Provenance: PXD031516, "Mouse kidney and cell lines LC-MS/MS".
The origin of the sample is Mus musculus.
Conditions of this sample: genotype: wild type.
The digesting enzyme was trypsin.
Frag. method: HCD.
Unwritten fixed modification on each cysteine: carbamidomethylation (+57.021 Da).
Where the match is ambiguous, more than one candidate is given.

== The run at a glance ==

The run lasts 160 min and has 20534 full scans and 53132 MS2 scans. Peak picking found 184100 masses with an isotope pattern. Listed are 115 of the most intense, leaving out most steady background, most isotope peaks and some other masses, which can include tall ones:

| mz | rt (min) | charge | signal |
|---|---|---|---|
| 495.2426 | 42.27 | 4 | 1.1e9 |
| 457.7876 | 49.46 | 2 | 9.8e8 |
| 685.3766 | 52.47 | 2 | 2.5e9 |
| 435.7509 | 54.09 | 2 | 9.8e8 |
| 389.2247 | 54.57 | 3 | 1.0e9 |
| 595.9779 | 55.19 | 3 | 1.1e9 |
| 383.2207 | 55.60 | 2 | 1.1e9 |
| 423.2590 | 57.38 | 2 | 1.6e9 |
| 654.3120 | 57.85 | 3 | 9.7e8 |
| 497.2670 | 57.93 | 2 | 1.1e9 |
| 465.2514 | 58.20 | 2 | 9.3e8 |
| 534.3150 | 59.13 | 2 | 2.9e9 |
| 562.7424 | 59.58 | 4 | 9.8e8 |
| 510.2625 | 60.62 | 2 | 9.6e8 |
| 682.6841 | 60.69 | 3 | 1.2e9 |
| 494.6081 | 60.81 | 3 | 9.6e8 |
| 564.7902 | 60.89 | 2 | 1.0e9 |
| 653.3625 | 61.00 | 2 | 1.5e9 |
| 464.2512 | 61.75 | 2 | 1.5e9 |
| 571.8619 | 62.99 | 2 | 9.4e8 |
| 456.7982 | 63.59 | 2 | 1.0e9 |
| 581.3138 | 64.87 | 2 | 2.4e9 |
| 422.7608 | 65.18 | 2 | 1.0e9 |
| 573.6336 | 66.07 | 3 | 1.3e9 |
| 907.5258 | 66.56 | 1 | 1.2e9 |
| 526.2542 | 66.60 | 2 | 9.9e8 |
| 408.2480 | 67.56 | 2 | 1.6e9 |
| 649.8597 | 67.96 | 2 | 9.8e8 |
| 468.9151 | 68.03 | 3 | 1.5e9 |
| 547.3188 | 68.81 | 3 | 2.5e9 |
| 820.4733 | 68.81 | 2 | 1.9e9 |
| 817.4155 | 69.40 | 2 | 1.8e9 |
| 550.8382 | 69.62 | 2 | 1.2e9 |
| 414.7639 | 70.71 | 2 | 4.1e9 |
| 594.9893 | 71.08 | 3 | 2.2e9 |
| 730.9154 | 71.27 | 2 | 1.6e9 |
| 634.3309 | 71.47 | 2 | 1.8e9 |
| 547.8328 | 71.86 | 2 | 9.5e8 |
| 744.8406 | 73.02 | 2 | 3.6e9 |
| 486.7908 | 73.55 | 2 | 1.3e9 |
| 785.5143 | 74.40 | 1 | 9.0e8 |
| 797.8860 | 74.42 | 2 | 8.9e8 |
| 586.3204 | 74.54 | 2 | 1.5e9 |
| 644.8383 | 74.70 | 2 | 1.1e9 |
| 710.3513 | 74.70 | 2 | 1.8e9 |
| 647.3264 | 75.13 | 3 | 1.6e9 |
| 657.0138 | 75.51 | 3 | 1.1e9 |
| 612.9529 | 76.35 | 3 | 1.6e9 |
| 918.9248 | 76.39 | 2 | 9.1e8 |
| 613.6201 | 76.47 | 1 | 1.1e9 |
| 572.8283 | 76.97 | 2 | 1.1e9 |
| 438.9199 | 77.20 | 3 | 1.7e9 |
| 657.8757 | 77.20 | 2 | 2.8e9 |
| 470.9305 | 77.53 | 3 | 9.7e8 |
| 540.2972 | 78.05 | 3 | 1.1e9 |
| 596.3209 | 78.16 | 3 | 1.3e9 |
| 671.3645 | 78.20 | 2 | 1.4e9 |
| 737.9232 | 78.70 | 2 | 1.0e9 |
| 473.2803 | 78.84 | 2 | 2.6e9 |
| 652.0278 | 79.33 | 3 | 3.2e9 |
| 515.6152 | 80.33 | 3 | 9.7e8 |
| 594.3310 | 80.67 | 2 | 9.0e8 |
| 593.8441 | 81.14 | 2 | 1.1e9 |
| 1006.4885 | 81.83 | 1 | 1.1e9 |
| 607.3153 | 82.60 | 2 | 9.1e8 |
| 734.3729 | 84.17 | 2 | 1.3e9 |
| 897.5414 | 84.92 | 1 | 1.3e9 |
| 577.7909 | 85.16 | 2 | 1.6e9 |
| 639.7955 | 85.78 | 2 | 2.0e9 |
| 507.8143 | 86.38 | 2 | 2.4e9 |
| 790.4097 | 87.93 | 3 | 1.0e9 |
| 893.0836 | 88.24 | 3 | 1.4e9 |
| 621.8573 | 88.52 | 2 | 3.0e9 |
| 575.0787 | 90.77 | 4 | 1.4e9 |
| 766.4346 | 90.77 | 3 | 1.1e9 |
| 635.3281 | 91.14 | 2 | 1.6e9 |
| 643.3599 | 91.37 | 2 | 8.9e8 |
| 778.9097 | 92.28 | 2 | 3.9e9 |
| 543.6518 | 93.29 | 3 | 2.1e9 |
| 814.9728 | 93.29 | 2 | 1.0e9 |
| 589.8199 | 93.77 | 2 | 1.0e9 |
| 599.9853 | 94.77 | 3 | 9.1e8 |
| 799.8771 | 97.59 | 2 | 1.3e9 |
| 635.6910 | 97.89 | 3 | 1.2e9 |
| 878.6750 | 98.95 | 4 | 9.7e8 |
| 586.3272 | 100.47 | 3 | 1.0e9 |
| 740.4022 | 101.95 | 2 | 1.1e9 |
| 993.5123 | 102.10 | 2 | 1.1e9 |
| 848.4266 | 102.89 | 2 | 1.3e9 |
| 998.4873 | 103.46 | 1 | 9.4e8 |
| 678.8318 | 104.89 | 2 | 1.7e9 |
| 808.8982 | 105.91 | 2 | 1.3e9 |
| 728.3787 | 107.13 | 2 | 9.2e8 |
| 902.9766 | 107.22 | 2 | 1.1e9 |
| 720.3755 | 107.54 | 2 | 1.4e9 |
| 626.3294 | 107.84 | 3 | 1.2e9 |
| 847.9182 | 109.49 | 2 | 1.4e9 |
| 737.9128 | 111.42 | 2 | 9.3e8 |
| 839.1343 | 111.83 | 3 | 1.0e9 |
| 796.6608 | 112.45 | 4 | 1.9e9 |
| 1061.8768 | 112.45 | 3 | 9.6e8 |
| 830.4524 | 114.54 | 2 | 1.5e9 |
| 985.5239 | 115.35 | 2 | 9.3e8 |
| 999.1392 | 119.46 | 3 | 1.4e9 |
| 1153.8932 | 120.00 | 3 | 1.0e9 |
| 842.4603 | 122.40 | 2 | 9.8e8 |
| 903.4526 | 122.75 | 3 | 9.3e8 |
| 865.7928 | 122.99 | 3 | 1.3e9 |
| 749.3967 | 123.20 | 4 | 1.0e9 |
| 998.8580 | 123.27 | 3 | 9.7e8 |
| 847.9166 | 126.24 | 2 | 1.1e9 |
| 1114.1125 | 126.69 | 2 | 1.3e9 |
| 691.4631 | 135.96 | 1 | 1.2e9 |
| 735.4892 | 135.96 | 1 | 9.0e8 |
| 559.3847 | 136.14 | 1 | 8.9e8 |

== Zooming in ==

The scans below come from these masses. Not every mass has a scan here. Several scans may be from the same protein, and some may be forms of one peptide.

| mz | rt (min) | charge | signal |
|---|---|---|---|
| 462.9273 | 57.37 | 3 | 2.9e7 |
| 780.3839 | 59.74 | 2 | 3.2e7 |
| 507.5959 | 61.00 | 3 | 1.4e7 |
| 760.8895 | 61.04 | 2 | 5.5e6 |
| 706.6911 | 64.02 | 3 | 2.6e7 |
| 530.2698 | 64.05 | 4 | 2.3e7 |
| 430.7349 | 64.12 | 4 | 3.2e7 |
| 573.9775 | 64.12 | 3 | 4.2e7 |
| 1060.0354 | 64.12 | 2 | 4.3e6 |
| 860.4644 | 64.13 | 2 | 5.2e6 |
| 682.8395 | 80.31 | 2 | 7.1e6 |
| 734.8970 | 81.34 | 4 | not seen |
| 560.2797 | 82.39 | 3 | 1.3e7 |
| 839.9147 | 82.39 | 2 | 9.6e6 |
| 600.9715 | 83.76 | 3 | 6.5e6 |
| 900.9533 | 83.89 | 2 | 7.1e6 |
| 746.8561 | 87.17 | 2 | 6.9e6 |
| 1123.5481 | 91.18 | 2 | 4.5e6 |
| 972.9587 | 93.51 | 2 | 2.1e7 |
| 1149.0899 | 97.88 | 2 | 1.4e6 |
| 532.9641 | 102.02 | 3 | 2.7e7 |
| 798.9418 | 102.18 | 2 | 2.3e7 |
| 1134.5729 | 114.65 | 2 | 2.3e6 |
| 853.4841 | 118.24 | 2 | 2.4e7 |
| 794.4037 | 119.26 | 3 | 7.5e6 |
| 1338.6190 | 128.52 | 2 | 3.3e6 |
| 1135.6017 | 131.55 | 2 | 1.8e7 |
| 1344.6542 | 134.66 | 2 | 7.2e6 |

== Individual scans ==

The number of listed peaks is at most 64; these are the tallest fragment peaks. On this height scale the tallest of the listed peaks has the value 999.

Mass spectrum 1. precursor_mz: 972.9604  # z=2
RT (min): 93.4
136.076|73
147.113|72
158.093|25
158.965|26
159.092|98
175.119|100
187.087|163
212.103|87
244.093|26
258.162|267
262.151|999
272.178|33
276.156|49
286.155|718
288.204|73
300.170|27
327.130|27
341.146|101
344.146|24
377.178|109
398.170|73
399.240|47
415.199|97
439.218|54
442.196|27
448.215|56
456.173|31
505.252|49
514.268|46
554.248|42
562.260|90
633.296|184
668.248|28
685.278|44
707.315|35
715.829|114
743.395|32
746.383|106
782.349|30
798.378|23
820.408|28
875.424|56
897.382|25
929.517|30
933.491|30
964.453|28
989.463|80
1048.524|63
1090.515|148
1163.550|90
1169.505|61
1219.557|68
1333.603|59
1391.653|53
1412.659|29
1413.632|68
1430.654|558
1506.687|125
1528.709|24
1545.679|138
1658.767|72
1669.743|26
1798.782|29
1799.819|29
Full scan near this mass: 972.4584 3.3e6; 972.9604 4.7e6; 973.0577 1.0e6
Fragment assignments: y1 +K 147.113, y2 +E 276.156, y3 +Y 439.218, y4 +D 554.248, y6 +LD 782.349, y7 +D 897.382, b4 505.252, b7 +PFA 820.408, b8 +L 933.491, b9 +D 1048.524, b10 +D 1163.550, b12 +LD 1391.653, b13 +D 1506.687, b14 +Y 1669.743, b15 +E 1798.782, precursor-NH3 2+ 964.453, imm. Y 136.076
Suggested sequence: FSNRPFALDDLDDYEK
Conf.: fairly high
From: Tubulin--tyrosine ligase-like protein 12 (Ttll12, Q3UDE2)

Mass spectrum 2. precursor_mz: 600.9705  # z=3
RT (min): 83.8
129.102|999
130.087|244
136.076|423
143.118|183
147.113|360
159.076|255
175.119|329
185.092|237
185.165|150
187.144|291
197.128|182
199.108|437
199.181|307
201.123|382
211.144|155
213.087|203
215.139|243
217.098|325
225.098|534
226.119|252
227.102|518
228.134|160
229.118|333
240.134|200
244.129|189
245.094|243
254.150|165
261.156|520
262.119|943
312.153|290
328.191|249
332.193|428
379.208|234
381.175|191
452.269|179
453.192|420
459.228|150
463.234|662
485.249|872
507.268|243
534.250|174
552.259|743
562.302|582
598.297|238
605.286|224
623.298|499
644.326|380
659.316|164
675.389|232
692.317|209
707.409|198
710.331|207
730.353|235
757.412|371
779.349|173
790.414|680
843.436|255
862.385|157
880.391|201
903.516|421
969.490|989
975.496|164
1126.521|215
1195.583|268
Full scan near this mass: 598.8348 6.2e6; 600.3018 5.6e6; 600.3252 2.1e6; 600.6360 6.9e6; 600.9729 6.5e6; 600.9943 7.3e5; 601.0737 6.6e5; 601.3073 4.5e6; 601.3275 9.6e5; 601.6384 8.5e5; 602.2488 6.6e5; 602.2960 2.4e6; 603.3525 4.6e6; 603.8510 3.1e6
Fragment assignments: y1 +K 147.113, y2 +N 261.156, y3 +A 332.193, y4 +M 463.234, y5 +V 562.302, y6 +I 675.389, y7 +D 790.414, b2 +HS 225.098, b4 +PM 453.192, b4 2+ 227.102, b5 +V 552.259, b6 +A 623.298, b6 2+ 312.153, b7 +S 710.331, b11 1126.521, y1-H2O 129.102, y1-NH3 130.087, y2-NH3 244.129, b5-H2O 534.250, b6-H2O 605.286, b7-H2O 692.317, b8-H2O 779.349, b9-H2O 880.391, internal DIVM 459.228
Suggested sequence: HSPMVASSTLDIVMANK
Conf.: high
From: Ribonucleoside-diphosphate reductase large subunit (Rrm1, P07742)
Looks chimeric with: FNLTGAPEPDIHQGFR (3+), giving y1 175.119, b2 262.119, y3 379.208, y4 507.268, y5 644.326, y6 757.412, y8 969.490, y10 1195.583

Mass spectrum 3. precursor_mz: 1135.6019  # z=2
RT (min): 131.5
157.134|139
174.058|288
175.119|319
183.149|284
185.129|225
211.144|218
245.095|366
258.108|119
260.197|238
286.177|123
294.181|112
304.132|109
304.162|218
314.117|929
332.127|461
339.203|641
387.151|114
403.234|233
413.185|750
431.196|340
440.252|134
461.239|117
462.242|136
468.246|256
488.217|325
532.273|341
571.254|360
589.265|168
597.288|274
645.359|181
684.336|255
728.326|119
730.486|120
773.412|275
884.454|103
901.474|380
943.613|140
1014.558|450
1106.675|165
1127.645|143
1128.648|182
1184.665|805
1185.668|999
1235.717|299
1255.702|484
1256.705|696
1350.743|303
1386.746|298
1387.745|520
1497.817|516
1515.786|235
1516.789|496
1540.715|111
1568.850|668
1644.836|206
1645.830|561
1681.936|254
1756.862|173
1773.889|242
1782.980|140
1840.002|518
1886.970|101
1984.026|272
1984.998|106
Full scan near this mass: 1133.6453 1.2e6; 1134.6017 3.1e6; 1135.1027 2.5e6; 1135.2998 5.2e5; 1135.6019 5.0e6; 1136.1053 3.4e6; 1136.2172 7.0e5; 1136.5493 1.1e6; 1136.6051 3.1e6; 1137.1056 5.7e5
Fragment assignments: y2 +IK 260.197, y6 730.486, y8 +GR 943.613, y9 +Y 1106.675, y10 +E 1235.717, y11 +D 1350.743, y12 +F 1497.817, y13 +A 1568.850, y14 +L 1681.936, y15 +T 1782.980, y16 +G 1840.002, b1 +[+42.0106]-M 174.058, b2 +A 245.095, b3 +S 332.127, b4 +V 431.196, b5 +G 488.217, b6 +T 589.265, b14 1540.715, b3-H2O 314.117, b4-H2O 413.185, b6-H2O 571.254, b7-H2O 684.336, a3 304.132, internal TLA 286.177
Suggested sequence: [+42.0106]-MASVGTLAFDEYGRPFLIIK
Conf.: high
From: T-complex protein 1 subunit epsilon (Cct5, P80316)

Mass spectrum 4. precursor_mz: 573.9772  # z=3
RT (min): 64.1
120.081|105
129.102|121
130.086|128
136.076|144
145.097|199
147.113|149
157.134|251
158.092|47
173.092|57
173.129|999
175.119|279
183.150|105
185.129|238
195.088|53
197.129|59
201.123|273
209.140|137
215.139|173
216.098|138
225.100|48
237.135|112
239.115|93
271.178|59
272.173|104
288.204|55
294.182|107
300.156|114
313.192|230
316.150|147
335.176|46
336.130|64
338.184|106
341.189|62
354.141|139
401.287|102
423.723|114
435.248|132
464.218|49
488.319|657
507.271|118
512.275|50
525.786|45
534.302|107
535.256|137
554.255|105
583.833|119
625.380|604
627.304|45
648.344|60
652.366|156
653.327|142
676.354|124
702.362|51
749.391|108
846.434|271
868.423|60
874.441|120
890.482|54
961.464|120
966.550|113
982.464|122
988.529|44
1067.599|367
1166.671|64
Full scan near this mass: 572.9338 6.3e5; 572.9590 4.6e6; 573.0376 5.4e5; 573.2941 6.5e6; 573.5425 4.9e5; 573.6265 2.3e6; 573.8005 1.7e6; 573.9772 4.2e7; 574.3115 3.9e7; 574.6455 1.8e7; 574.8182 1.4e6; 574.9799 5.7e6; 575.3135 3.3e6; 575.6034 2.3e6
Fragment assignments: y1 +R 175.119, y2 +I 288.204, y3 +I 401.287, y4 +S 488.319, y5 +H 625.380, y5 2+ 313.192, y8 +NNL 966.550, y9 +T 1067.599, y9 2+ 534.302, y10 +V 1166.671, y10 2+ 583.833, y11 2+ +H 652.366, y13 3+ +DT 507.271, b2 +SL 201.123, b3 +D 316.150, b5 +TH 554.255, b6 +V 653.327, b8 +TN 868.423, b9 +N 982.464, y1-NH3 158.092, y2-NH3 271.178, y9-NH3 2+ 525.786, a2 173.129, internal HV-CO 209.140, internal TN 216.098, internal HS 225.100, internal HV 237.135, internal TH 239.115, internal DTH-H2O 336.130, internal THV 338.184, internal DTH 354.141
Suggested sequence: SLDTHVTNNLHSIIR
Conf.: high
From: Tubulin--tyrosine ligase-like protein 12 (Ttll12, Q3UDE2)

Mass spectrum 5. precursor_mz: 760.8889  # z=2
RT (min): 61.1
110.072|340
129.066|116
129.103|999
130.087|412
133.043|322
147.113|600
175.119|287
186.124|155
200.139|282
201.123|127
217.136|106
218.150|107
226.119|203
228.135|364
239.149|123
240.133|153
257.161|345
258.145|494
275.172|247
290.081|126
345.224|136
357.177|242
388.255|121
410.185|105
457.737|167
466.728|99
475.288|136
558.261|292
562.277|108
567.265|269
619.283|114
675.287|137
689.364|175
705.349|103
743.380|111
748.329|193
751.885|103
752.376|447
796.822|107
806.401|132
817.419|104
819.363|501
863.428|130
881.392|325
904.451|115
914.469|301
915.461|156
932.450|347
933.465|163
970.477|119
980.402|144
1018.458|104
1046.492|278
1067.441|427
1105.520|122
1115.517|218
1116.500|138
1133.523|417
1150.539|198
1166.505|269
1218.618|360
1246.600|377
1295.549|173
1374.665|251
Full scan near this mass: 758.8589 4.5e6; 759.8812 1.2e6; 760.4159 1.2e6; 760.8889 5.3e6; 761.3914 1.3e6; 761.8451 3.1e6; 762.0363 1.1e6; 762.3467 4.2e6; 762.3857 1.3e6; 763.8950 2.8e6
Fragment assignments: y1 +K 147.113, y2 +Q 275.172, y3 +L 388.255, y4 +S 475.288, b5 619.283, b6 +E 748.329, b7 +A 819.363, b7 2+ 410.185, b8 +L 932.450, b8 2+ 466.728, b9 +N 1046.492, b10 +S 1133.523, b10 2+ 567.265, b11 +L 1246.600, b12 +Q 1374.665, y1-H2O 129.103, y1-NH3 130.087, y2-H2O 257.161, y2-NH3 258.145, b10-H2O 1115.517, b10-NH3 1116.500, b10-H2O 2+ 558.261, a8 904.451, a11 1218.618, precursor-H2O 2+ 751.885, precursor-NH3 2+ 752.376, internal LN-CO 200.139, internal SL 201.123, internal LN 228.135
Suggested sequence: REFGEEALNSLQK
Conf.: high
From: ADP-ribose pyrophosphatase, mitochondrial (Nudt9, Q8BVU5)

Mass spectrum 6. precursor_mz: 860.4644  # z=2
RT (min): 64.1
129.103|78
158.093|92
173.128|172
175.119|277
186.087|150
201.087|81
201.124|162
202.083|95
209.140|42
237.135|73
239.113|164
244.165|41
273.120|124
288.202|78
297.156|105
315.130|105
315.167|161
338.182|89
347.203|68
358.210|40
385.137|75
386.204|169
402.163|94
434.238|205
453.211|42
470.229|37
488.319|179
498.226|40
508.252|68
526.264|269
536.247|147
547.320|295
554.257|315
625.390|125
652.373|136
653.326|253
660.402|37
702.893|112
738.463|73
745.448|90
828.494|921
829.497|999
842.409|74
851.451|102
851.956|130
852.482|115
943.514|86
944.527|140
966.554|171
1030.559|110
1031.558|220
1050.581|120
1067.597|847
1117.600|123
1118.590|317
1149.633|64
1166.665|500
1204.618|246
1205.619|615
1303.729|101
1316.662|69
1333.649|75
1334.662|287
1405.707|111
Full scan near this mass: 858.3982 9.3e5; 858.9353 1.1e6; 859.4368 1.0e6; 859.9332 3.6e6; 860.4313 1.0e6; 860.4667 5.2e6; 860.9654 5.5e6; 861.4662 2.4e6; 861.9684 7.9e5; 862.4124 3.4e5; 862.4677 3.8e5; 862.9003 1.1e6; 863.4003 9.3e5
The same neutral mass as scan 4, at another charge and at about the same time. Recurring here: that scan's b5, b6, y1, y2, y4, y8, y9 and y10.
Fragment assignments: y1 +R 175.119, y2 +I 288.202, y4 +SI 488.319, y6 +LH 738.463, y8 +NN 966.554, y9 +T 1067.597, y10 +V 1166.665, y11 +H 1303.729, y12 2+ +T 702.893, b2 +SL 201.124, b5 +DTH 554.257, b6 +V 653.326, y1-NH3 158.093, y10-NH3 1149.633, b5-H2O 536.247, a2 173.128, a5 526.264, precursor-H2O 2+ 851.451, precursor-NH3 2+ 851.956, internal VTN-H2O 297.156, internal VTN 315.167, internal THV 338.182, internal DTHV 453.211
Suggested sequence: SLDTHVTNNLHSIIR
Conf.: high
From: Tubulin--tyrosine ligase-like protein 12 (Ttll12, Q3UDE2)

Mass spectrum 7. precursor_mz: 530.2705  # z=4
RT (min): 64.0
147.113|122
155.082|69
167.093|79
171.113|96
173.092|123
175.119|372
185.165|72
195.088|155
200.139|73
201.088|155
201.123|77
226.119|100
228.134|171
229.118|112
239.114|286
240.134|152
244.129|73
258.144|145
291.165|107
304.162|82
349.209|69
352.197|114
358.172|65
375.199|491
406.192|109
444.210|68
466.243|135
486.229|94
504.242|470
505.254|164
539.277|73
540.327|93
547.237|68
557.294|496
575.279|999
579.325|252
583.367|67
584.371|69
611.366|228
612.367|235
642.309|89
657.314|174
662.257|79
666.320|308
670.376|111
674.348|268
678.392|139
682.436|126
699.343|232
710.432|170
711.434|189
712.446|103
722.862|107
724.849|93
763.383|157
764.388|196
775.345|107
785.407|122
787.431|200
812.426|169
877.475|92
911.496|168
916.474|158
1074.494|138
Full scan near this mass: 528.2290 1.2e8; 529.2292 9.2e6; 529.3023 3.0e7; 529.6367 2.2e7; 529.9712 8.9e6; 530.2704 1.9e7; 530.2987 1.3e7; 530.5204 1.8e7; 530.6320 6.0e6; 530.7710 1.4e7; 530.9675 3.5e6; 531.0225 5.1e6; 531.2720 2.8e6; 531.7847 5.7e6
Fragment assignments: y1 +R 175.119, y2 +E 304.162, y3 +A 375.199, y4 +E 504.242, y5 +A 575.279, y6 +V 674.348, y7 +I 787.431, y8 +E 916.474, y13 2+ 724.849, b2 +KE 258.144, b4 +EG 444.210, b5 +I 557.294, b6 +I 670.376, b7 +D 785.407, b10 +SSD 1074.494, b12 2+ +KE 666.320, b13 2+ +I 722.862, y3-NH3 358.172, y4-H2O 486.229, b2-H2O 240.134, b5-H2O 539.277, internal GI 171.113, internal AE-CO 173.092, internal AE 201.088, internal ID-CO 201.123, internal ID 229.118, internal DK 244.129
Suggested sequence: KEEGIIDSSDKEIVAEAER
Conf.: high
From: Eukaryotic translation initiation factor 5 (Eif5, P59325)

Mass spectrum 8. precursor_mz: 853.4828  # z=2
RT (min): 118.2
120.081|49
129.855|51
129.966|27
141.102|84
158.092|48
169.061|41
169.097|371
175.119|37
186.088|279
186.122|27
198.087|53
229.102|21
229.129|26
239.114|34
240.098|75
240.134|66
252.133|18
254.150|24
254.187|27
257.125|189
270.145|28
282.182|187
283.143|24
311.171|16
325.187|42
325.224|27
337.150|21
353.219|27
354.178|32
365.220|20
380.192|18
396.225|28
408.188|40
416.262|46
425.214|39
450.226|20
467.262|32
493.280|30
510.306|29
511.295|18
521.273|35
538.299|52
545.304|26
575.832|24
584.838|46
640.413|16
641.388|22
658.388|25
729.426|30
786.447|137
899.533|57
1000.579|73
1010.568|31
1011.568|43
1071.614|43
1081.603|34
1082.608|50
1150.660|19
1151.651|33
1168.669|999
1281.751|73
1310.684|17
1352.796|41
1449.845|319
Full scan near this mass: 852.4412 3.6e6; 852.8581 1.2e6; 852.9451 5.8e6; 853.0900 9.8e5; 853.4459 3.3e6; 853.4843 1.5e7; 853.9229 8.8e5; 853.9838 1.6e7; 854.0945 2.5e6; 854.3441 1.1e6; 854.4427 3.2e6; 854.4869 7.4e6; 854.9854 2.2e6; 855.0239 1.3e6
Fragment assignments: y1 +R 175.119, y3 +QL 416.262, y4 +E 545.304, y5 +L 658.388, y6 +A 729.426, y7 +G 786.447, y8 +L 899.533, y9 +T 1000.579, y10 +A 1071.614, y11 +P 1168.669, y11 2+ 584.838, y12 +L 1281.751, y13 +A 1352.796, y14 +P 1449.845, b2 +NA 186.088, b3 +A 257.125, b4 +P 354.178, b5 +A 425.214, b6 +L 538.299, y11-H2O 1150.660, y11-NH3 1151.651, y11-H2O 2+ 575.832, b2-NH3 169.061, b3-H2O 239.114, b3-NH3 240.098, b4-NH3 337.150, b5-NH3 408.188, b6-NH3 521.273, a2 158.092, a3 229.129, a6 510.306, internal AP-CO 141.102, internal AP 169.097, internal AAP 240.134, internal PAT-H2O 252.133, internal PAT 270.145, internal PAL 282.182, internal AAPA 311.171, internal APAL 353.219
Suggested sequence: NAAPALPATLGALEQLR
Conf.: high
From: Procollagen galactosyltransferase 1 (Colgalt1, Q8K297)

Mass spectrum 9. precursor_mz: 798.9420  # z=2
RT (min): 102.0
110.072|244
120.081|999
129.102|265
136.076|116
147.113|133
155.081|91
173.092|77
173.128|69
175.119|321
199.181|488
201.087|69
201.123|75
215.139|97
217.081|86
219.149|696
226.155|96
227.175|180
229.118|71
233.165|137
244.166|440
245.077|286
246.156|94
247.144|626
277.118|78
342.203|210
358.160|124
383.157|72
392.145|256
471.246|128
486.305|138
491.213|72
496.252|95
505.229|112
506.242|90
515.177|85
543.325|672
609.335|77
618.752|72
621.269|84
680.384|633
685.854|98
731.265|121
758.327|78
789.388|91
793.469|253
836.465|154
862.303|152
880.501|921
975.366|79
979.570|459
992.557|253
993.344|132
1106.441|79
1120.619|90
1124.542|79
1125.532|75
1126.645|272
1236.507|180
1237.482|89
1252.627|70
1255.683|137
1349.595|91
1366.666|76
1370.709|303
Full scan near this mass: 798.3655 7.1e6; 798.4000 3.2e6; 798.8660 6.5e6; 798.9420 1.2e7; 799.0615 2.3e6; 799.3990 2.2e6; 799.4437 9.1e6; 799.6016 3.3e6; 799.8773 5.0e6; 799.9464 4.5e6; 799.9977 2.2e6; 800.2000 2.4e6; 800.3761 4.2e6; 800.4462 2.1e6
Fragment assignments: y1 +R 175.119, y4 +PTL 486.305, y5 +G 543.325, y6 +H 680.384, y7 +L 793.469, y8 +S 880.501, y9 +V 979.570, y10 +F 1126.645, y11 +E 1255.683, y12 +D 1370.709, y12 2+ 685.854, b2 +LL 227.175, b3 +D 342.203, b4 +E 471.246, a2 199.181, internal GP 155.081, internal SL-CO 173.128, internal SL 201.123, internal TL 215.139, internal DE-CO 217.081, internal FV-CO 219.149, internal LD 229.118, internal DE 245.077, internal FV 247.144, internal EF 277.118, internal LDE 358.160, internal DEF 392.145, internal DEFV 491.213, internal LDEF 505.229, imm. H 110.072, imm. F 120.081
Suggested sequence: LLDEFVSLHGPTLR
Conf.: high
From: Tubulin--tyrosine ligase-like protein 12 (Ttll12, Q3UDE2)

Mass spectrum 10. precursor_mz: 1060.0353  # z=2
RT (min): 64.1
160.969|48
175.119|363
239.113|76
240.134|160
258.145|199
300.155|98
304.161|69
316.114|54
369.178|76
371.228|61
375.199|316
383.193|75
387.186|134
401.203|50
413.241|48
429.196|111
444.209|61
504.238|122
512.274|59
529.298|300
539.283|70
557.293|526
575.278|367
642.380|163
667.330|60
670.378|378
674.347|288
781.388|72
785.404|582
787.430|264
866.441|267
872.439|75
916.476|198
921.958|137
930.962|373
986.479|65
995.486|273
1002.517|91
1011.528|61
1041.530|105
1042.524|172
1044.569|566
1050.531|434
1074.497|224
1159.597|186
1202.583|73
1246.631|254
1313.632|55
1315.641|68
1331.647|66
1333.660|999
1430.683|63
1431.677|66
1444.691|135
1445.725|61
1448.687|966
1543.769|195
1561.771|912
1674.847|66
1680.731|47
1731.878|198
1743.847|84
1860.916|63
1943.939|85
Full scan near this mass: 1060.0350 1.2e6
Fragment assignments: y1 +R 175.119, y2 +E 304.161, y3 +A 375.199, y4 +E 504.238, y5 +A 575.278, y6 +V 674.347, y7 +I 787.430, y8 +E 916.476, y9 +K 1044.569, y10 +D 1159.597, y11 +S 1246.631, y12 +S 1333.660, y12 2+ 667.330, y13 +D 1448.687, y14 +I 1561.771, y14 2+ 781.388, y15 +I 1674.847, y16 +G 1731.878, y16 2+ 866.441, y17 +E 1860.916, y17 2+ 930.962, y18 2+ +E 995.486, b2 +KE 258.145, b3 +E 387.186, b4 +G 444.209, b5 +I 557.293, b6 +I 670.378, b7 +D 785.404, b8 +S 872.439, b10 +SD 1074.497, b11 +K 1202.583, b14 +EIV 1543.769, b16 +AE 1743.847, b18 +AE 1943.939, y12-H2O 1315.641, y13-H2O 1430.683, y17-H2O 2+ 921.958, y18-H2O 2+ 986.479, b2-H2O 240.134, b3-H2O 369.178, b5-H2O 539.283, b12-H2O 1313.632, a5 529.298, a6 642.380, precursor-H2O 2+ 1050.531, internal EGI 300.155, internal EEG 316.114, internal KEI 371.228, internal EGII 413.241, internal EEGI 429.196, y13-H2O isotope 1431.677
Suggested sequence: KEEGIIDSSDKEIVAEAER isolated at M+1
Conf.: high
From: Eukaryotic translation initiation factor 5 (Eif5, P59325)

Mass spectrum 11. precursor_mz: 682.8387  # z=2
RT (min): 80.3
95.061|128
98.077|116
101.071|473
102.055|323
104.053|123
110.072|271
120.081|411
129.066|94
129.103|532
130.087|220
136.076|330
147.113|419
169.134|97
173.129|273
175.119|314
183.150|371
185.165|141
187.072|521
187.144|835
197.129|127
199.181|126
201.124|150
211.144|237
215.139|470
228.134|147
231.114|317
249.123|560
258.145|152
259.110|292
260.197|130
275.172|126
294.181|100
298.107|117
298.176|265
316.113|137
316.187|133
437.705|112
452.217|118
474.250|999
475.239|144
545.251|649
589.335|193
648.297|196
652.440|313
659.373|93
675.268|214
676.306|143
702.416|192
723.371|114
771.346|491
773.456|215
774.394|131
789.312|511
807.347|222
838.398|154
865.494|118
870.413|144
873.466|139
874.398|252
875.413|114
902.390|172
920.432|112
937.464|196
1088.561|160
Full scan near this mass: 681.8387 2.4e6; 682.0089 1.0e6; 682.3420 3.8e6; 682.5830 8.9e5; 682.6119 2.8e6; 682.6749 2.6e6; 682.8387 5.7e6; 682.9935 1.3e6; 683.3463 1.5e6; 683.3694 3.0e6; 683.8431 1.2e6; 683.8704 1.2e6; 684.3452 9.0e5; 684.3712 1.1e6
Fragment assignments: y1 +K 147.113, y2 +Q 275.172, y5 +NSL 589.335, y6 +L 702.416, y7 +A 773.456, y10 +GEE 1088.561, y1-H2O 129.103, y1-NH3 130.087, y2-NH3 258.145, b2-H2O 259.110, a1 102.055, a2 249.123, internal GEE-H2O 298.107, internal GEE 316.113, imm. Q 101.071, imm. F 120.081
Suggested sequence: EFGEEALNSLQK
Conf.: high
From: ADP-ribose pyrophosphatase, mitochondrial (Nudt9, Q8BVU5)

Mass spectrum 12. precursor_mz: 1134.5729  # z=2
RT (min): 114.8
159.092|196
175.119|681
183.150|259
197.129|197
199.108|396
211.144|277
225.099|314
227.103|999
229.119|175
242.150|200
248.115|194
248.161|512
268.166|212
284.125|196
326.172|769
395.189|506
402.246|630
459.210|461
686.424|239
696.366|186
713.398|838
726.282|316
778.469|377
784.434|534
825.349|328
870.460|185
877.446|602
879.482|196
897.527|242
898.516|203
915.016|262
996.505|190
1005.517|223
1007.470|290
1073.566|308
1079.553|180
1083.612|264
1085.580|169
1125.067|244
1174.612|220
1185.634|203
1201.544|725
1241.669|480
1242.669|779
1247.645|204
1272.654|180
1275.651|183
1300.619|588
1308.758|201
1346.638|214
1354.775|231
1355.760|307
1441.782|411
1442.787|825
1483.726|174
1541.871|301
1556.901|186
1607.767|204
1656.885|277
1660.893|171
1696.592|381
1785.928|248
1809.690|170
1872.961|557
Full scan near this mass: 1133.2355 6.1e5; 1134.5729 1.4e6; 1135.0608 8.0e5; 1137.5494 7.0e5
Fragment assignments: y1 +R 175.119, y3 +VQ 402.246, y6 +PVD 713.398, y7 +A 784.434, y8 +L 897.527, y9 +W 1083.612, y11 +GT 1241.669, y13 +SL 1441.782, b3 +AWH 395.189, b6 +SED 726.282, b7 +V 825.349, y6-NH3 696.366, y18-NH3 2+ 996.505, b9-H2O 1007.470, precursor-NH3 2+ 1125.067, internal APV 268.166, imm. W 159.092, y11 isotope 1242.669, y13 isotope 1442.787
Suggested sequence: AWHSEDVSLGTWLAPVDVQR isolated at M+2
Conf.: high
From: Beta-1,3-galactosyltransferase 6 (B3galt6, Q91Z92)

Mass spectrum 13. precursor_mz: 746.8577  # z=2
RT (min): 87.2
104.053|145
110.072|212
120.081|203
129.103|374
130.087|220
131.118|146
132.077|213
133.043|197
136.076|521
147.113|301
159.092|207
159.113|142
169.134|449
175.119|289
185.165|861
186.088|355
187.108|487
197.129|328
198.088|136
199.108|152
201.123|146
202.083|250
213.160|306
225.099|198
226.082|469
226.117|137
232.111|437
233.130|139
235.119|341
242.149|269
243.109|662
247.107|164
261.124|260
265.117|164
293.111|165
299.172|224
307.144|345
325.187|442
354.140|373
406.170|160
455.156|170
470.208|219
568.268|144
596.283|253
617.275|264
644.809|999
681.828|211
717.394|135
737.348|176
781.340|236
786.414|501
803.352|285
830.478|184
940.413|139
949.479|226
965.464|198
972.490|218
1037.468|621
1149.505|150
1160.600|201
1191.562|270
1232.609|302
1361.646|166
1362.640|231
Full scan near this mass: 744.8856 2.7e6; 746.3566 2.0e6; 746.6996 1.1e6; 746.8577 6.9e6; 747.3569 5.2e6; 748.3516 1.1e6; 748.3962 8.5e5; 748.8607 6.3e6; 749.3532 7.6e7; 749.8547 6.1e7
Fragment assignments: y1 +R 175.119, y6 717.394, y7 +L 830.478, y10 +SNE 1160.600, b3 +SGG 202.083, imm. M 104.053
Suggested sequence: SGGMSNELNN[+0.9840]IISR
Conf.: low
Could also be: SGGMSNELN[+0.9840]NIISR, very low; GFPPEAINNFCAR, very low
From: ATP-citrate synthase (Acly, Q91V92), if the peptide is right

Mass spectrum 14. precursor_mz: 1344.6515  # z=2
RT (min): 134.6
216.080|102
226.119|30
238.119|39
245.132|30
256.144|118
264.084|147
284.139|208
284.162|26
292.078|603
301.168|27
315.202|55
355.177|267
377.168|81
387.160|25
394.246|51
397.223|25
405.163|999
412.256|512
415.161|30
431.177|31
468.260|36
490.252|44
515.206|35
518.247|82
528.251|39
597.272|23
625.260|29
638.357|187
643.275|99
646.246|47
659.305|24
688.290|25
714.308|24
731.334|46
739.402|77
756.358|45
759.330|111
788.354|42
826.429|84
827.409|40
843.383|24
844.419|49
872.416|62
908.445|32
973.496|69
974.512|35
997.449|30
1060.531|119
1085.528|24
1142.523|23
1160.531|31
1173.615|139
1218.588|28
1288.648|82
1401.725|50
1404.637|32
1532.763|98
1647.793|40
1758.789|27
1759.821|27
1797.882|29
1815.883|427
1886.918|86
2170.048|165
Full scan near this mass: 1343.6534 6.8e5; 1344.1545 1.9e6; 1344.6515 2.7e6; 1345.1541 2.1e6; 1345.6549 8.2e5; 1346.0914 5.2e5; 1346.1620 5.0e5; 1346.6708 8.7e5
Fragment assignments: y3 +PAK 315.202, y4 +P 412.256, y7 +TPE 739.402, y8 +S 826.429, y9 +F 973.496, y10 +S 1060.531, y11 +L 1173.615, y12 +D 1288.648, y13 +L 1401.725, y14 +M 1532.763, y15 +D 1647.793, y17 +PA 1815.883, y17 2+ 908.445, y18 +A 1886.918, y20 +PW 2170.048, y20 2+ 1085.528, b2 +CM 292.078, b3 +L 405.163, b4 +L 518.247, b7 +PWA 872.416, y4-H2O 394.246, y17-H2O 1797.882, a2 264.084, a3 377.168, a4 490.252, a7 844.419, internal ML 245.132, internal PW-CO 256.144, internal PW 284.139, internal PWA 355.177, internal LPW 397.223, internal PADM 415.161, internal LPWA 468.260, internal PADML 528.251, internal PADMLD 643.275
Suggested sequence: CMLLPWAPADMLDLSFSTPEPPAK isolated at M+1
Conf.: high
From: Tubulin--tyrosine ligase-like protein 12 (Ttll12, Q3UDE2)

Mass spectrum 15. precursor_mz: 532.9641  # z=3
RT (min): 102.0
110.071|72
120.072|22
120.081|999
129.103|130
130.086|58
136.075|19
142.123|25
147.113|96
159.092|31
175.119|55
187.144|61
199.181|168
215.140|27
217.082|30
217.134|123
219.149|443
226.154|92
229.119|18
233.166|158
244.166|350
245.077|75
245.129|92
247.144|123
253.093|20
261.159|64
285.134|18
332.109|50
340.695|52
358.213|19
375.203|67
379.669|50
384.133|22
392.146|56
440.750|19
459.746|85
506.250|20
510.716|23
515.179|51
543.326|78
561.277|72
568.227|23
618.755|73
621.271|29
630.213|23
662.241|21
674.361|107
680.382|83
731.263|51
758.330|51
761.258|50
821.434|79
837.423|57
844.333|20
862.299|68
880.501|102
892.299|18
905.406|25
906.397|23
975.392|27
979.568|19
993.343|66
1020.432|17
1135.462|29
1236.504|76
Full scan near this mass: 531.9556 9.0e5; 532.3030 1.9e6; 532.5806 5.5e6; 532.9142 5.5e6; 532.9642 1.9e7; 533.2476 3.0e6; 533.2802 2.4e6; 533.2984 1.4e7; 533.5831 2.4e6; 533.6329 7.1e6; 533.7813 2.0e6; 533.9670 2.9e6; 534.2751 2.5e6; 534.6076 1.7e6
The same neutral mass as scan 9, at another charge and at about the same time. Shared peaks include scan 9's y1, y5, y6, y8 and y9.
Fragment assignments: y1 +R 175.119, y5 543.326, y6 +H 680.382, y6 2+ 340.695, y8 +SL 880.501, y8 2+ 440.750, y9 +V 979.568, a2 199.181, internal DEF 392.146, imm. H 110.071, imm. F 120.081
Suggested sequence: LLDEFVSLHGPTLR
Conf.: fairly high
From: Tubulin--tyrosine ligase-like protein 12 (Ttll12, Q3UDE2)
Looks chimeric with: VFITDDFHDMMPK (3+), giving y1 147.113, y2 244.166, b2 247.144, y4 506.250, y5 621.271, y6 758.330, y7 905.406, y8 1020.432, y9 1135.462, y10 1236.504

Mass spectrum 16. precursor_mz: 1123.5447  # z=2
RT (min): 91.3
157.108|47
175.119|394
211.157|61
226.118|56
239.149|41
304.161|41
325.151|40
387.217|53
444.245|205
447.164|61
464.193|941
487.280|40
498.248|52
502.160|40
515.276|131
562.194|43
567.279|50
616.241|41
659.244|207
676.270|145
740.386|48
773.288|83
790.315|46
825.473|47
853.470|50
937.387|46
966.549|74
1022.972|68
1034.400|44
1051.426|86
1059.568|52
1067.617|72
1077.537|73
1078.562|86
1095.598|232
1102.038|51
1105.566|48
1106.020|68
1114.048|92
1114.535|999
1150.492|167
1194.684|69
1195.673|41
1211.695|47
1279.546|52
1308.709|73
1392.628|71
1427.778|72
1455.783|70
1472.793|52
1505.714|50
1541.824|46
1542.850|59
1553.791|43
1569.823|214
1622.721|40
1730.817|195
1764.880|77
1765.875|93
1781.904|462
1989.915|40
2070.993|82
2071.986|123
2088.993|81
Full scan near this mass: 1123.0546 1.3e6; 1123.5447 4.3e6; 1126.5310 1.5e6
Fragment assignments: y1 +R 175.119, y2 +E 304.161, y3 +C 464.193, y5 +PD 676.270, y6 +N 790.315, y7 +F 937.387, y8 +N 1051.426, y9 +V 1150.492, y10 +E 1279.546, y11 +L 1392.628, y12 +I 1505.714, y14 +PQ 1730.817, y16 +MQ 1989.915, y17 +V 2088.993, b3 +RVM 387.217, b4 +Q 515.276, b6 +PQ 740.386, b7 +I 853.470, b8 +L 966.549, b9 +E 1095.598, b11 +VN 1308.709, b12 +F 1455.783, b13 +N 1569.823, b15 +PD 1781.904, b17 +CE 2070.993, y1-H2O 157.108, y3-NH3 447.164, y4-NH3 562.194, y5-NH3 659.244, y6-NH3 773.288, y8-NH3 1034.400, b2-NH3 239.149, b4-NH3 498.248, b9-NH3 1078.562, b15-NH3 1764.880, a4 487.280, a7 825.473, a12 1427.778, a13 1541.824, precursor-H2O 2+ 1114.048, precursor-NH3 2+ 1114.535, internal QP 226.118, internal PDCE 502.160, b15-NH3 isotope 1765.875, b17 isotope 2071.986
Suggested sequence: RVMQPQILEVNFNPDCER isolated at M+1
Conf.: high
From: Tubulin--tyrosine ligase-like protein 12 (Ttll12, Q3UDE2)

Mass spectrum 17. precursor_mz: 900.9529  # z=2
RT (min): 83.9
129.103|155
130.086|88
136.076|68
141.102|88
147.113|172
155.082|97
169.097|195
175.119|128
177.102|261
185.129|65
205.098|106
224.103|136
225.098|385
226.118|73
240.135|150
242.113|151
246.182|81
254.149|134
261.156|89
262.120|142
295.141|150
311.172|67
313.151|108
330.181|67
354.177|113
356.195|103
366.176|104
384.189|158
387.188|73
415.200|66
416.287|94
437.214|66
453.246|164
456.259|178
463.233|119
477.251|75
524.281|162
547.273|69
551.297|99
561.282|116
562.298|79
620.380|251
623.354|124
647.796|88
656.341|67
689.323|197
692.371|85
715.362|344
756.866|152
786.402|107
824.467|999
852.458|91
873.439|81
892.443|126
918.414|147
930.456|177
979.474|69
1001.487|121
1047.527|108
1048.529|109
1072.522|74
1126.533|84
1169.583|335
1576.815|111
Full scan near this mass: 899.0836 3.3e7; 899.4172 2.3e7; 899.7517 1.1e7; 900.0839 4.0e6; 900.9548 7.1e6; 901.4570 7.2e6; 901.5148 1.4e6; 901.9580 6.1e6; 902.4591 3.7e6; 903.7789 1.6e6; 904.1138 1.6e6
Same neutral mass as scan 2, at another charge and at about the same time. The peaks in common include that scan's b2, b11, y1, y2, y4 and y5.
Fragment assignments: y1 +K 147.113, y2 +N 261.156, y4 +MA 463.233, y5 +V 562.298, y15 1576.815, b2 +HS 225.098, b11 1126.533, y1-H2O 129.103, y1-NH3 130.086, precursor-NH3 2+ 892.443
Suggested sequence: HSPMVASSTLDIVMANK
Conf.: fairly high
From: Ribonucleoside-diphosphate reductase large subunit (Rrm1, P07742)

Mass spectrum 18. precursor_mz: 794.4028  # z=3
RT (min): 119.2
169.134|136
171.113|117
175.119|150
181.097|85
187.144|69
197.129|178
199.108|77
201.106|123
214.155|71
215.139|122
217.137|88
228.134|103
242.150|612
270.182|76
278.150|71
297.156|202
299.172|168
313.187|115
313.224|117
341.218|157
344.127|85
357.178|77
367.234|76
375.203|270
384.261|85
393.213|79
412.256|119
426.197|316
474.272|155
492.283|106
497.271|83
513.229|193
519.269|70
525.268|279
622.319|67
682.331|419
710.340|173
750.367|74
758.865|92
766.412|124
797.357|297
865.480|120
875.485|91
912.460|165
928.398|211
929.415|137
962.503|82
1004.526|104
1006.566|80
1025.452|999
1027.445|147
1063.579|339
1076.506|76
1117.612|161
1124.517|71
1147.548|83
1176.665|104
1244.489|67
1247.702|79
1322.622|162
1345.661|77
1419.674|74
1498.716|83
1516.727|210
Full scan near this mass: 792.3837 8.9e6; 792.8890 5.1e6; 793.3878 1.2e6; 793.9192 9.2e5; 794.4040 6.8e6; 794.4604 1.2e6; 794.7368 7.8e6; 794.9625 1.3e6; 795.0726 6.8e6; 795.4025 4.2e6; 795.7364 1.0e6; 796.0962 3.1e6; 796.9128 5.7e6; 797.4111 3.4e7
Fragment assignments: y1 +R 175.119, y4 +SWA 519.269, y5 +Y 682.331, y6 +D 797.357, y7 +M 928.398, y8 +P 1025.452, y8 2+ 513.229, y9 +V 1124.517, y11 +PT 1322.622, y12 +P 1419.674, y12 2+ 710.340, y13 +P 1516.727, y13 2+ 758.865, b3 +GAI 242.150, b4 +V 341.218, b8 766.412, b9 +V 865.480, y13-H2O 1498.716, a3 214.155, a4 313.224, internal VP-CO 169.134, internal PT-CO 171.113, internal PT-H2O 181.097, internal VP 197.129, internal PT 199.108, internal PAQ 297.156, internal PMD 344.127, internal QEV 357.178, internal PPPT 393.213, internal PAQE 426.197, internal PPPTV 492.283, internal PAQEV 525.268, internal PAQEVP 622.319
Suggested sequence: GAIVPAQEVPPPTVPMDYSWAR
Conf.: high
From: ATP-citrate synthase (Acly, Q91V92)

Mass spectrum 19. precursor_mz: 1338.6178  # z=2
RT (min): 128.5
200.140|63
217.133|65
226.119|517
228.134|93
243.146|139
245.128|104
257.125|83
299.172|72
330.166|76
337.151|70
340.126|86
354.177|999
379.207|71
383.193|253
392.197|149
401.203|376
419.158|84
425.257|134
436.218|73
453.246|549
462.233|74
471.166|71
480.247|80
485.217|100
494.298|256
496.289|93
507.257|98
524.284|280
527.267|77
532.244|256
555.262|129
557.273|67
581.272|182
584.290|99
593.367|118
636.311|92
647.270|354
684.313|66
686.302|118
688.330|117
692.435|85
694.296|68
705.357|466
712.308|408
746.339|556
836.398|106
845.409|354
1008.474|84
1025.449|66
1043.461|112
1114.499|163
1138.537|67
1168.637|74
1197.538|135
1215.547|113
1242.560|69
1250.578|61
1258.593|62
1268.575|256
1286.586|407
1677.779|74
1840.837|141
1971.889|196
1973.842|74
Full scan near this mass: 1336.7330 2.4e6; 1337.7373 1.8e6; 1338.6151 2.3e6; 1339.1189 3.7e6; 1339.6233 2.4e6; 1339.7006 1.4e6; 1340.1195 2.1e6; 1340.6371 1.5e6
Fragment assignments: y4 480.247, y6 +PQ 705.357, y7 +M 836.398, b3 +IQH 379.207, b5 +SD 581.272, b6 +M 712.308, b9 +PSF 1043.461, b10 +A 1114.499, b11 +T 1215.547, b12 +A 1286.586, b15 +PFF 1677.779, b16 +Y 1840.837, b17 +M 1971.889, y4-H2O 462.233, y6-NH3 688.330, b6-H2O 694.296, b9-H2O 1025.449, b11-H2O 1197.538, b12-H2O 1268.575, a6 684.313, a12 1258.593, internal QVA 299.172, internal HSD 340.126, internal PQQ 354.177, internal PFF 392.197, internal PQQV 453.246, internal HSDM 471.166, internal MPQQ 485.217, internal PQQVA 524.284, internal PFFY 555.262, internal PFFYM 686.302
Suggested sequence: IQHSDMPSFATAPFFYMPQQVAY
Conf.: high
From: Tubulin--tyrosine ligase-like protein 12 (Ttll12, Q3UDE2)

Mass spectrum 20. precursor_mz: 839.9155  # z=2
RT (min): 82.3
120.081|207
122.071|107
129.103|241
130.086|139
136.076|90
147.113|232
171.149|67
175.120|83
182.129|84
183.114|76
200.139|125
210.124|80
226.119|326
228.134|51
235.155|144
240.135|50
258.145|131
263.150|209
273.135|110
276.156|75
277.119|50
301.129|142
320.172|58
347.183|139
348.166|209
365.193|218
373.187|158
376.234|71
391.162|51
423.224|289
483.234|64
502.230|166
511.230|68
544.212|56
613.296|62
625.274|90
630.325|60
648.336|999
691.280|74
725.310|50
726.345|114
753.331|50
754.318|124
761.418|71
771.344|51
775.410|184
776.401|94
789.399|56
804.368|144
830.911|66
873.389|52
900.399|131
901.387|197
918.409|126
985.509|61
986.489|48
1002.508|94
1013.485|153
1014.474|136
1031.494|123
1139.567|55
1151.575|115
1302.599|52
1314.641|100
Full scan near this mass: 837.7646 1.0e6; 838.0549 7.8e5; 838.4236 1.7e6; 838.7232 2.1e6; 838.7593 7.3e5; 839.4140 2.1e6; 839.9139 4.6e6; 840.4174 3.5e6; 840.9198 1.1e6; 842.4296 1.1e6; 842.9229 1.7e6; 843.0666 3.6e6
Fragment assignments: y1 +K 147.113, y2 +E 276.156, y3 +F 423.224, y5 +PQ 648.336, y6 +I 761.418, y9 +NEF 1151.575, y10 +Y 1314.641, y11 2+ +H 726.345, b2 +QV 228.134, b3 +H 365.193, b6 +YNE 771.344, b7 +F 918.409, b8 +I 1031.494, y1-H2O 129.103, y1-NH3 130.086, y2-H2O 258.145, y5-H2O 630.325, b2-H2O 210.124, b3-H2O 347.183, b3-NH3 348.166, b4-NH3 511.230, b5-NH3 625.274, b6-H2O 753.331, b6-NH3 754.318, b7-H2O 900.399, b7-NH3 901.387, b8-H2O 1013.485, b8-NH3 1014.474, a2 200.139, precursor-H2O 2+ 830.911, internal PQ 226.119, internal HY-CO 273.135, internal EF 277.119, internal HY 301.129, internal PQF 373.187, internal NEF 391.162, internal PQFE 502.230, internal HYNE 544.212, imm. F 120.081, imm. Y 136.076
Suggested sequence: QVHYNEFIPQFEK
Conf.: high
From: Tubulin--tyrosine ligase-like protein 12 (Ttll12, Q3UDE2)

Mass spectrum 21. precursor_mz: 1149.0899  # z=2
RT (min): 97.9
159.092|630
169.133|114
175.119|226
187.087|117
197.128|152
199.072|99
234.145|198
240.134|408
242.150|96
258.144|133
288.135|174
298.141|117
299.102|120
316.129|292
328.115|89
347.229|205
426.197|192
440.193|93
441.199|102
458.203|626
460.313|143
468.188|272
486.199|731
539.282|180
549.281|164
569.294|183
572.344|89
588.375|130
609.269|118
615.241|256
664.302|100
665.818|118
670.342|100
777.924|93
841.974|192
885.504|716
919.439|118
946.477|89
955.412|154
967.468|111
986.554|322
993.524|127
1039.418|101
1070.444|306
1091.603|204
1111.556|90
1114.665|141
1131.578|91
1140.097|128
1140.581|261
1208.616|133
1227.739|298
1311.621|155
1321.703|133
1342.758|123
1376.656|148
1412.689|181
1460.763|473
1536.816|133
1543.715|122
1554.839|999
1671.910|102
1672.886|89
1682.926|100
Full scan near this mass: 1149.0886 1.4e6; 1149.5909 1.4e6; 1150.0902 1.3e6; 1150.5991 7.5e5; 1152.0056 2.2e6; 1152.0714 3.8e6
Fragment assignments: y2 +SK 234.145, y3 +L 347.229, y4 +L 460.313, y5 +Q 588.375, y8 +PAE 885.504, y9 +T 986.554, y11 +LK 1227.739, y12 +D 1342.758, y14 +PD 1554.839, y14 2+ 777.924, y15 +K 1682.926, y15 2+ 841.974, b2 +[-17.0265]-QS 199.072, b4 +TW 486.199, b5 +E 615.241, b8 +KPD 955.412, b9 +D 1070.444, b11 +LK 1311.621, b16 2+ 919.439, y14-H2O 1536.816, b4-H2O 468.188, b17-NH3 2+ 967.468, a4 458.203, precursor-NH3 2+ 1140.581, internal EK-H2O 240.134, internal QL 242.150, internal EK 258.144, internal TW 288.135, internal PAE 298.141, internal WE 316.129, internal PDD 328.115, internal PAEQ 426.197, internal PDDL 441.199, internal PAEQL 539.282, internal PDDLK 569.294, internal PDDLKT 670.342, imm. W 159.092
Suggested sequence: [-17.0265]-QSTWEKPDDLKTPAEQLLSK
Conf.: high
From: Pre-mRNA-processing factor 40 homolog A (Prpf40a, Q9R1C7)

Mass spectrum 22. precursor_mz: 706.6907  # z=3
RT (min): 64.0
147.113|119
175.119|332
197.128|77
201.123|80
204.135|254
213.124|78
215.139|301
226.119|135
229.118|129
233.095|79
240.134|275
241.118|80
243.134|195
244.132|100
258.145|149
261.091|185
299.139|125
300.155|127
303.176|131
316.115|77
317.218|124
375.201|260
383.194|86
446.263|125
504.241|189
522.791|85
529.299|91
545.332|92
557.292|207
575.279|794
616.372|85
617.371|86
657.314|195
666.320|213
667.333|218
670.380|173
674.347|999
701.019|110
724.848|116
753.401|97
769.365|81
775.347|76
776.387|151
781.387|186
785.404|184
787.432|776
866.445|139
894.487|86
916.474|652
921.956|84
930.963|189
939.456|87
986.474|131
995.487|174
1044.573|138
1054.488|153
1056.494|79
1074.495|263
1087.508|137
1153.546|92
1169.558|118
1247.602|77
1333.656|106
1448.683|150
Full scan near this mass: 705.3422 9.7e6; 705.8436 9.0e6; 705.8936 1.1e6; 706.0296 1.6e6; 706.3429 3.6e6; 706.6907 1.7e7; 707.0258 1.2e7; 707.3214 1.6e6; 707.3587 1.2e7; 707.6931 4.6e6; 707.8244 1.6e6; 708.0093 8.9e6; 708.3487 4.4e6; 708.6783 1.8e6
The same neutral mass as scan 7, at another charge and at about the same time. Recurring here: scan 7's y1, y3, y4, y5, y6, y7, y8 and y13 2+.
Fragment assignments: y1 +R 175.119, y3 +AE 375.201, y4 +E 504.241, y5 +A 575.279, y6 +V 674.347, y7 +I 787.432, y8 +E 916.474, y9 +K 1044.573, y9 2+ 522.791, y12 +SSD 1333.656, y12 2+ 667.333, y13 +D 1448.683, y13 2+ 724.848, y14 2+ +I 781.387, y16 2+ +GI 866.445, y17 2+ +E 930.963, y18 2+ +E 995.487, b2 +KE 258.145, b5 +EGI 557.292, b6 +I 670.380, b7 +D 785.404, b10 +SSD 1074.495, b12 2+ +KE 666.320, y17-H2O 2+ 921.956, y18-H2O 2+ 986.474, b2-H2O 240.134, b2-NH3 241.118, b10-H2O 1056.494, a5 529.299, precursor-NH3 3+ 701.019, internal ID-CO 201.123, internal EI-CO 215.139, internal ID 229.118, internal EI 243.134, internal DK 244.132, internal EGI 300.155, internal EEG 316.115
Suggested sequence: KEEGIIDSSDKEIVAEAER
Conf.: high
From: Eukaryotic translation initiation factor 5 (Eif5, P59325)

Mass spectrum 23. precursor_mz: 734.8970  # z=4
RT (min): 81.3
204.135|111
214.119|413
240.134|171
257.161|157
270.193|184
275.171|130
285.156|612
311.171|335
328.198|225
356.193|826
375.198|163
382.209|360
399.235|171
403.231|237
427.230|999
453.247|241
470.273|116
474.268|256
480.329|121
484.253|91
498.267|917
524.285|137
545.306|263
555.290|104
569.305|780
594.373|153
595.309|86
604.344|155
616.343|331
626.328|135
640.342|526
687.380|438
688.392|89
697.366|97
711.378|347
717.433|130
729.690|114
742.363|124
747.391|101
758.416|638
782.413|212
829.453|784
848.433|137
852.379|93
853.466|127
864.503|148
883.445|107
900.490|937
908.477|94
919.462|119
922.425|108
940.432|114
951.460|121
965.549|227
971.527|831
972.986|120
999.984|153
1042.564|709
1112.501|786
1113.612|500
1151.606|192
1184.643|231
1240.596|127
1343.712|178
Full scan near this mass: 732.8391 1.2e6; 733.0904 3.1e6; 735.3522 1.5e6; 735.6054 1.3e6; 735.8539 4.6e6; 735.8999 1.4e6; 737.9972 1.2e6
Fragment assignments: y6 747.391, y7 +T 848.433, y8 +A 919.462, y12 1343.712, b2 +RI 270.193, b4 +PI 480.329, b5 +N 594.373, b7 +CE 883.445, b16 3+ 640.342
Suggested sequence: RIPINCEQQVNLKPIDVATDEIKDK
Conf.: fairly high
From: Dedicator of cytokinesis protein 11 (Dock11, A2AF47)

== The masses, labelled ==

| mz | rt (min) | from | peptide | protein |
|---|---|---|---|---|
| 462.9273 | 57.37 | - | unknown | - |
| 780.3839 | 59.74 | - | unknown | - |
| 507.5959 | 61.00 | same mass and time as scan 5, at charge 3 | REFGEEALNSLQK | Nudt9 |
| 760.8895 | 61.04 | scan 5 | REFGEEALNSLQK | Nudt9 |
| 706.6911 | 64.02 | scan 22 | KEEGIIDSSDKEIVAEAER | Eif5 |
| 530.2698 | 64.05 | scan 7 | KEEGIIDSSDKEIVAEAER | Eif5 |
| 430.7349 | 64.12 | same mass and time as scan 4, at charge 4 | SLDTHVTNNLHSIIR | Ttll12 |
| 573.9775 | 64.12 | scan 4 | SLDTHVTNNLHSIIR | Ttll12 |
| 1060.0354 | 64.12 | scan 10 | KEEGIIDSSDKEIVAEAER isolated at M+1 | Eif5 |
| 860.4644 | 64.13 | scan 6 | SLDTHVTNNLHSIIR | Ttll12 |
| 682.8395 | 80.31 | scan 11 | EFGEEALNSLQK | Nudt9 |
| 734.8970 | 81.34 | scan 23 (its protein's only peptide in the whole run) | RIPINCEQQVNLKPIDVATDEIKDK | Dock11 (rests on one peptide) |
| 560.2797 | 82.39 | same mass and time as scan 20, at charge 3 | QVHYNEFIPQFEK | Ttll12 |
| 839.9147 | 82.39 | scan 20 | QVHYNEFIPQFEK | Ttll12 |
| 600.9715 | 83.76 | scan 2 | HSPMVASSTLDIVMANK | Rrm1 |
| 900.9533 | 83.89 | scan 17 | HSPMVASSTLDIVMANK | Rrm1 |
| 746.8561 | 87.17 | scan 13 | SGGMSNELNN[+0.9840]IISR (only a guess) | Acly, if the peptide is right |
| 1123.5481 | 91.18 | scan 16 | RVMQPQILEVNFNPDCER isolated at M+1 | Ttll12 |
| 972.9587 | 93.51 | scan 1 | FSNRPFALDDLDDYEK | Ttll12 |
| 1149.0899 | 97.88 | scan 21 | [-17.0265]-QSTWEKPDDLKTPAEQLLSK | Prpf40a |
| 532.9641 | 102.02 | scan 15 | LLDEFVSLHGPTLR | Ttll12 |
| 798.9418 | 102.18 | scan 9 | LLDEFVSLHGPTLR | Ttll12 |
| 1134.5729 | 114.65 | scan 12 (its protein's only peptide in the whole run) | AWHSEDVSLGTWLAPVDVQR isolated at M+2 | B3galt6 (rests on one peptide) |
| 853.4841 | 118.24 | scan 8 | NAAPALPATLGALEQLR | Colgalt1 |
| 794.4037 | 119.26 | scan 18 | GAIVPAQEVPPPTVPMDYSWAR | Acly |
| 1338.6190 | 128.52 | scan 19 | IQHSDMPSFATAPFFYMPQQVAY | Ttll12 |
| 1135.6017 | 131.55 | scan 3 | [+42.0106]-MASVGTLAFDEYGRPFLIIK | Cct5 |
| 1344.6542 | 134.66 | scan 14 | CMLLPWAPADMLDLSFSTPEPPAK isolated at M+1 | Ttll12 |

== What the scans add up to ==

- Scans 1, 4, 6, 9, 14, 15, 16, 19 and 20: 7 peptides of Tubulin--tyrosine ligase-like protein 12 (Ttll12, Q3UDE2). These scans cover residues 22-35, 196-218, 249-272, 421-435, 490-505, 520-532 and 592-609 of its 639 residues.
- Scans 5 and 11: 2 peptides of ADP-ribose pyrophosphatase, mitochondrial (Nudt9, Q8BVU5). These scans cover residues 229-241 of its 350 residues.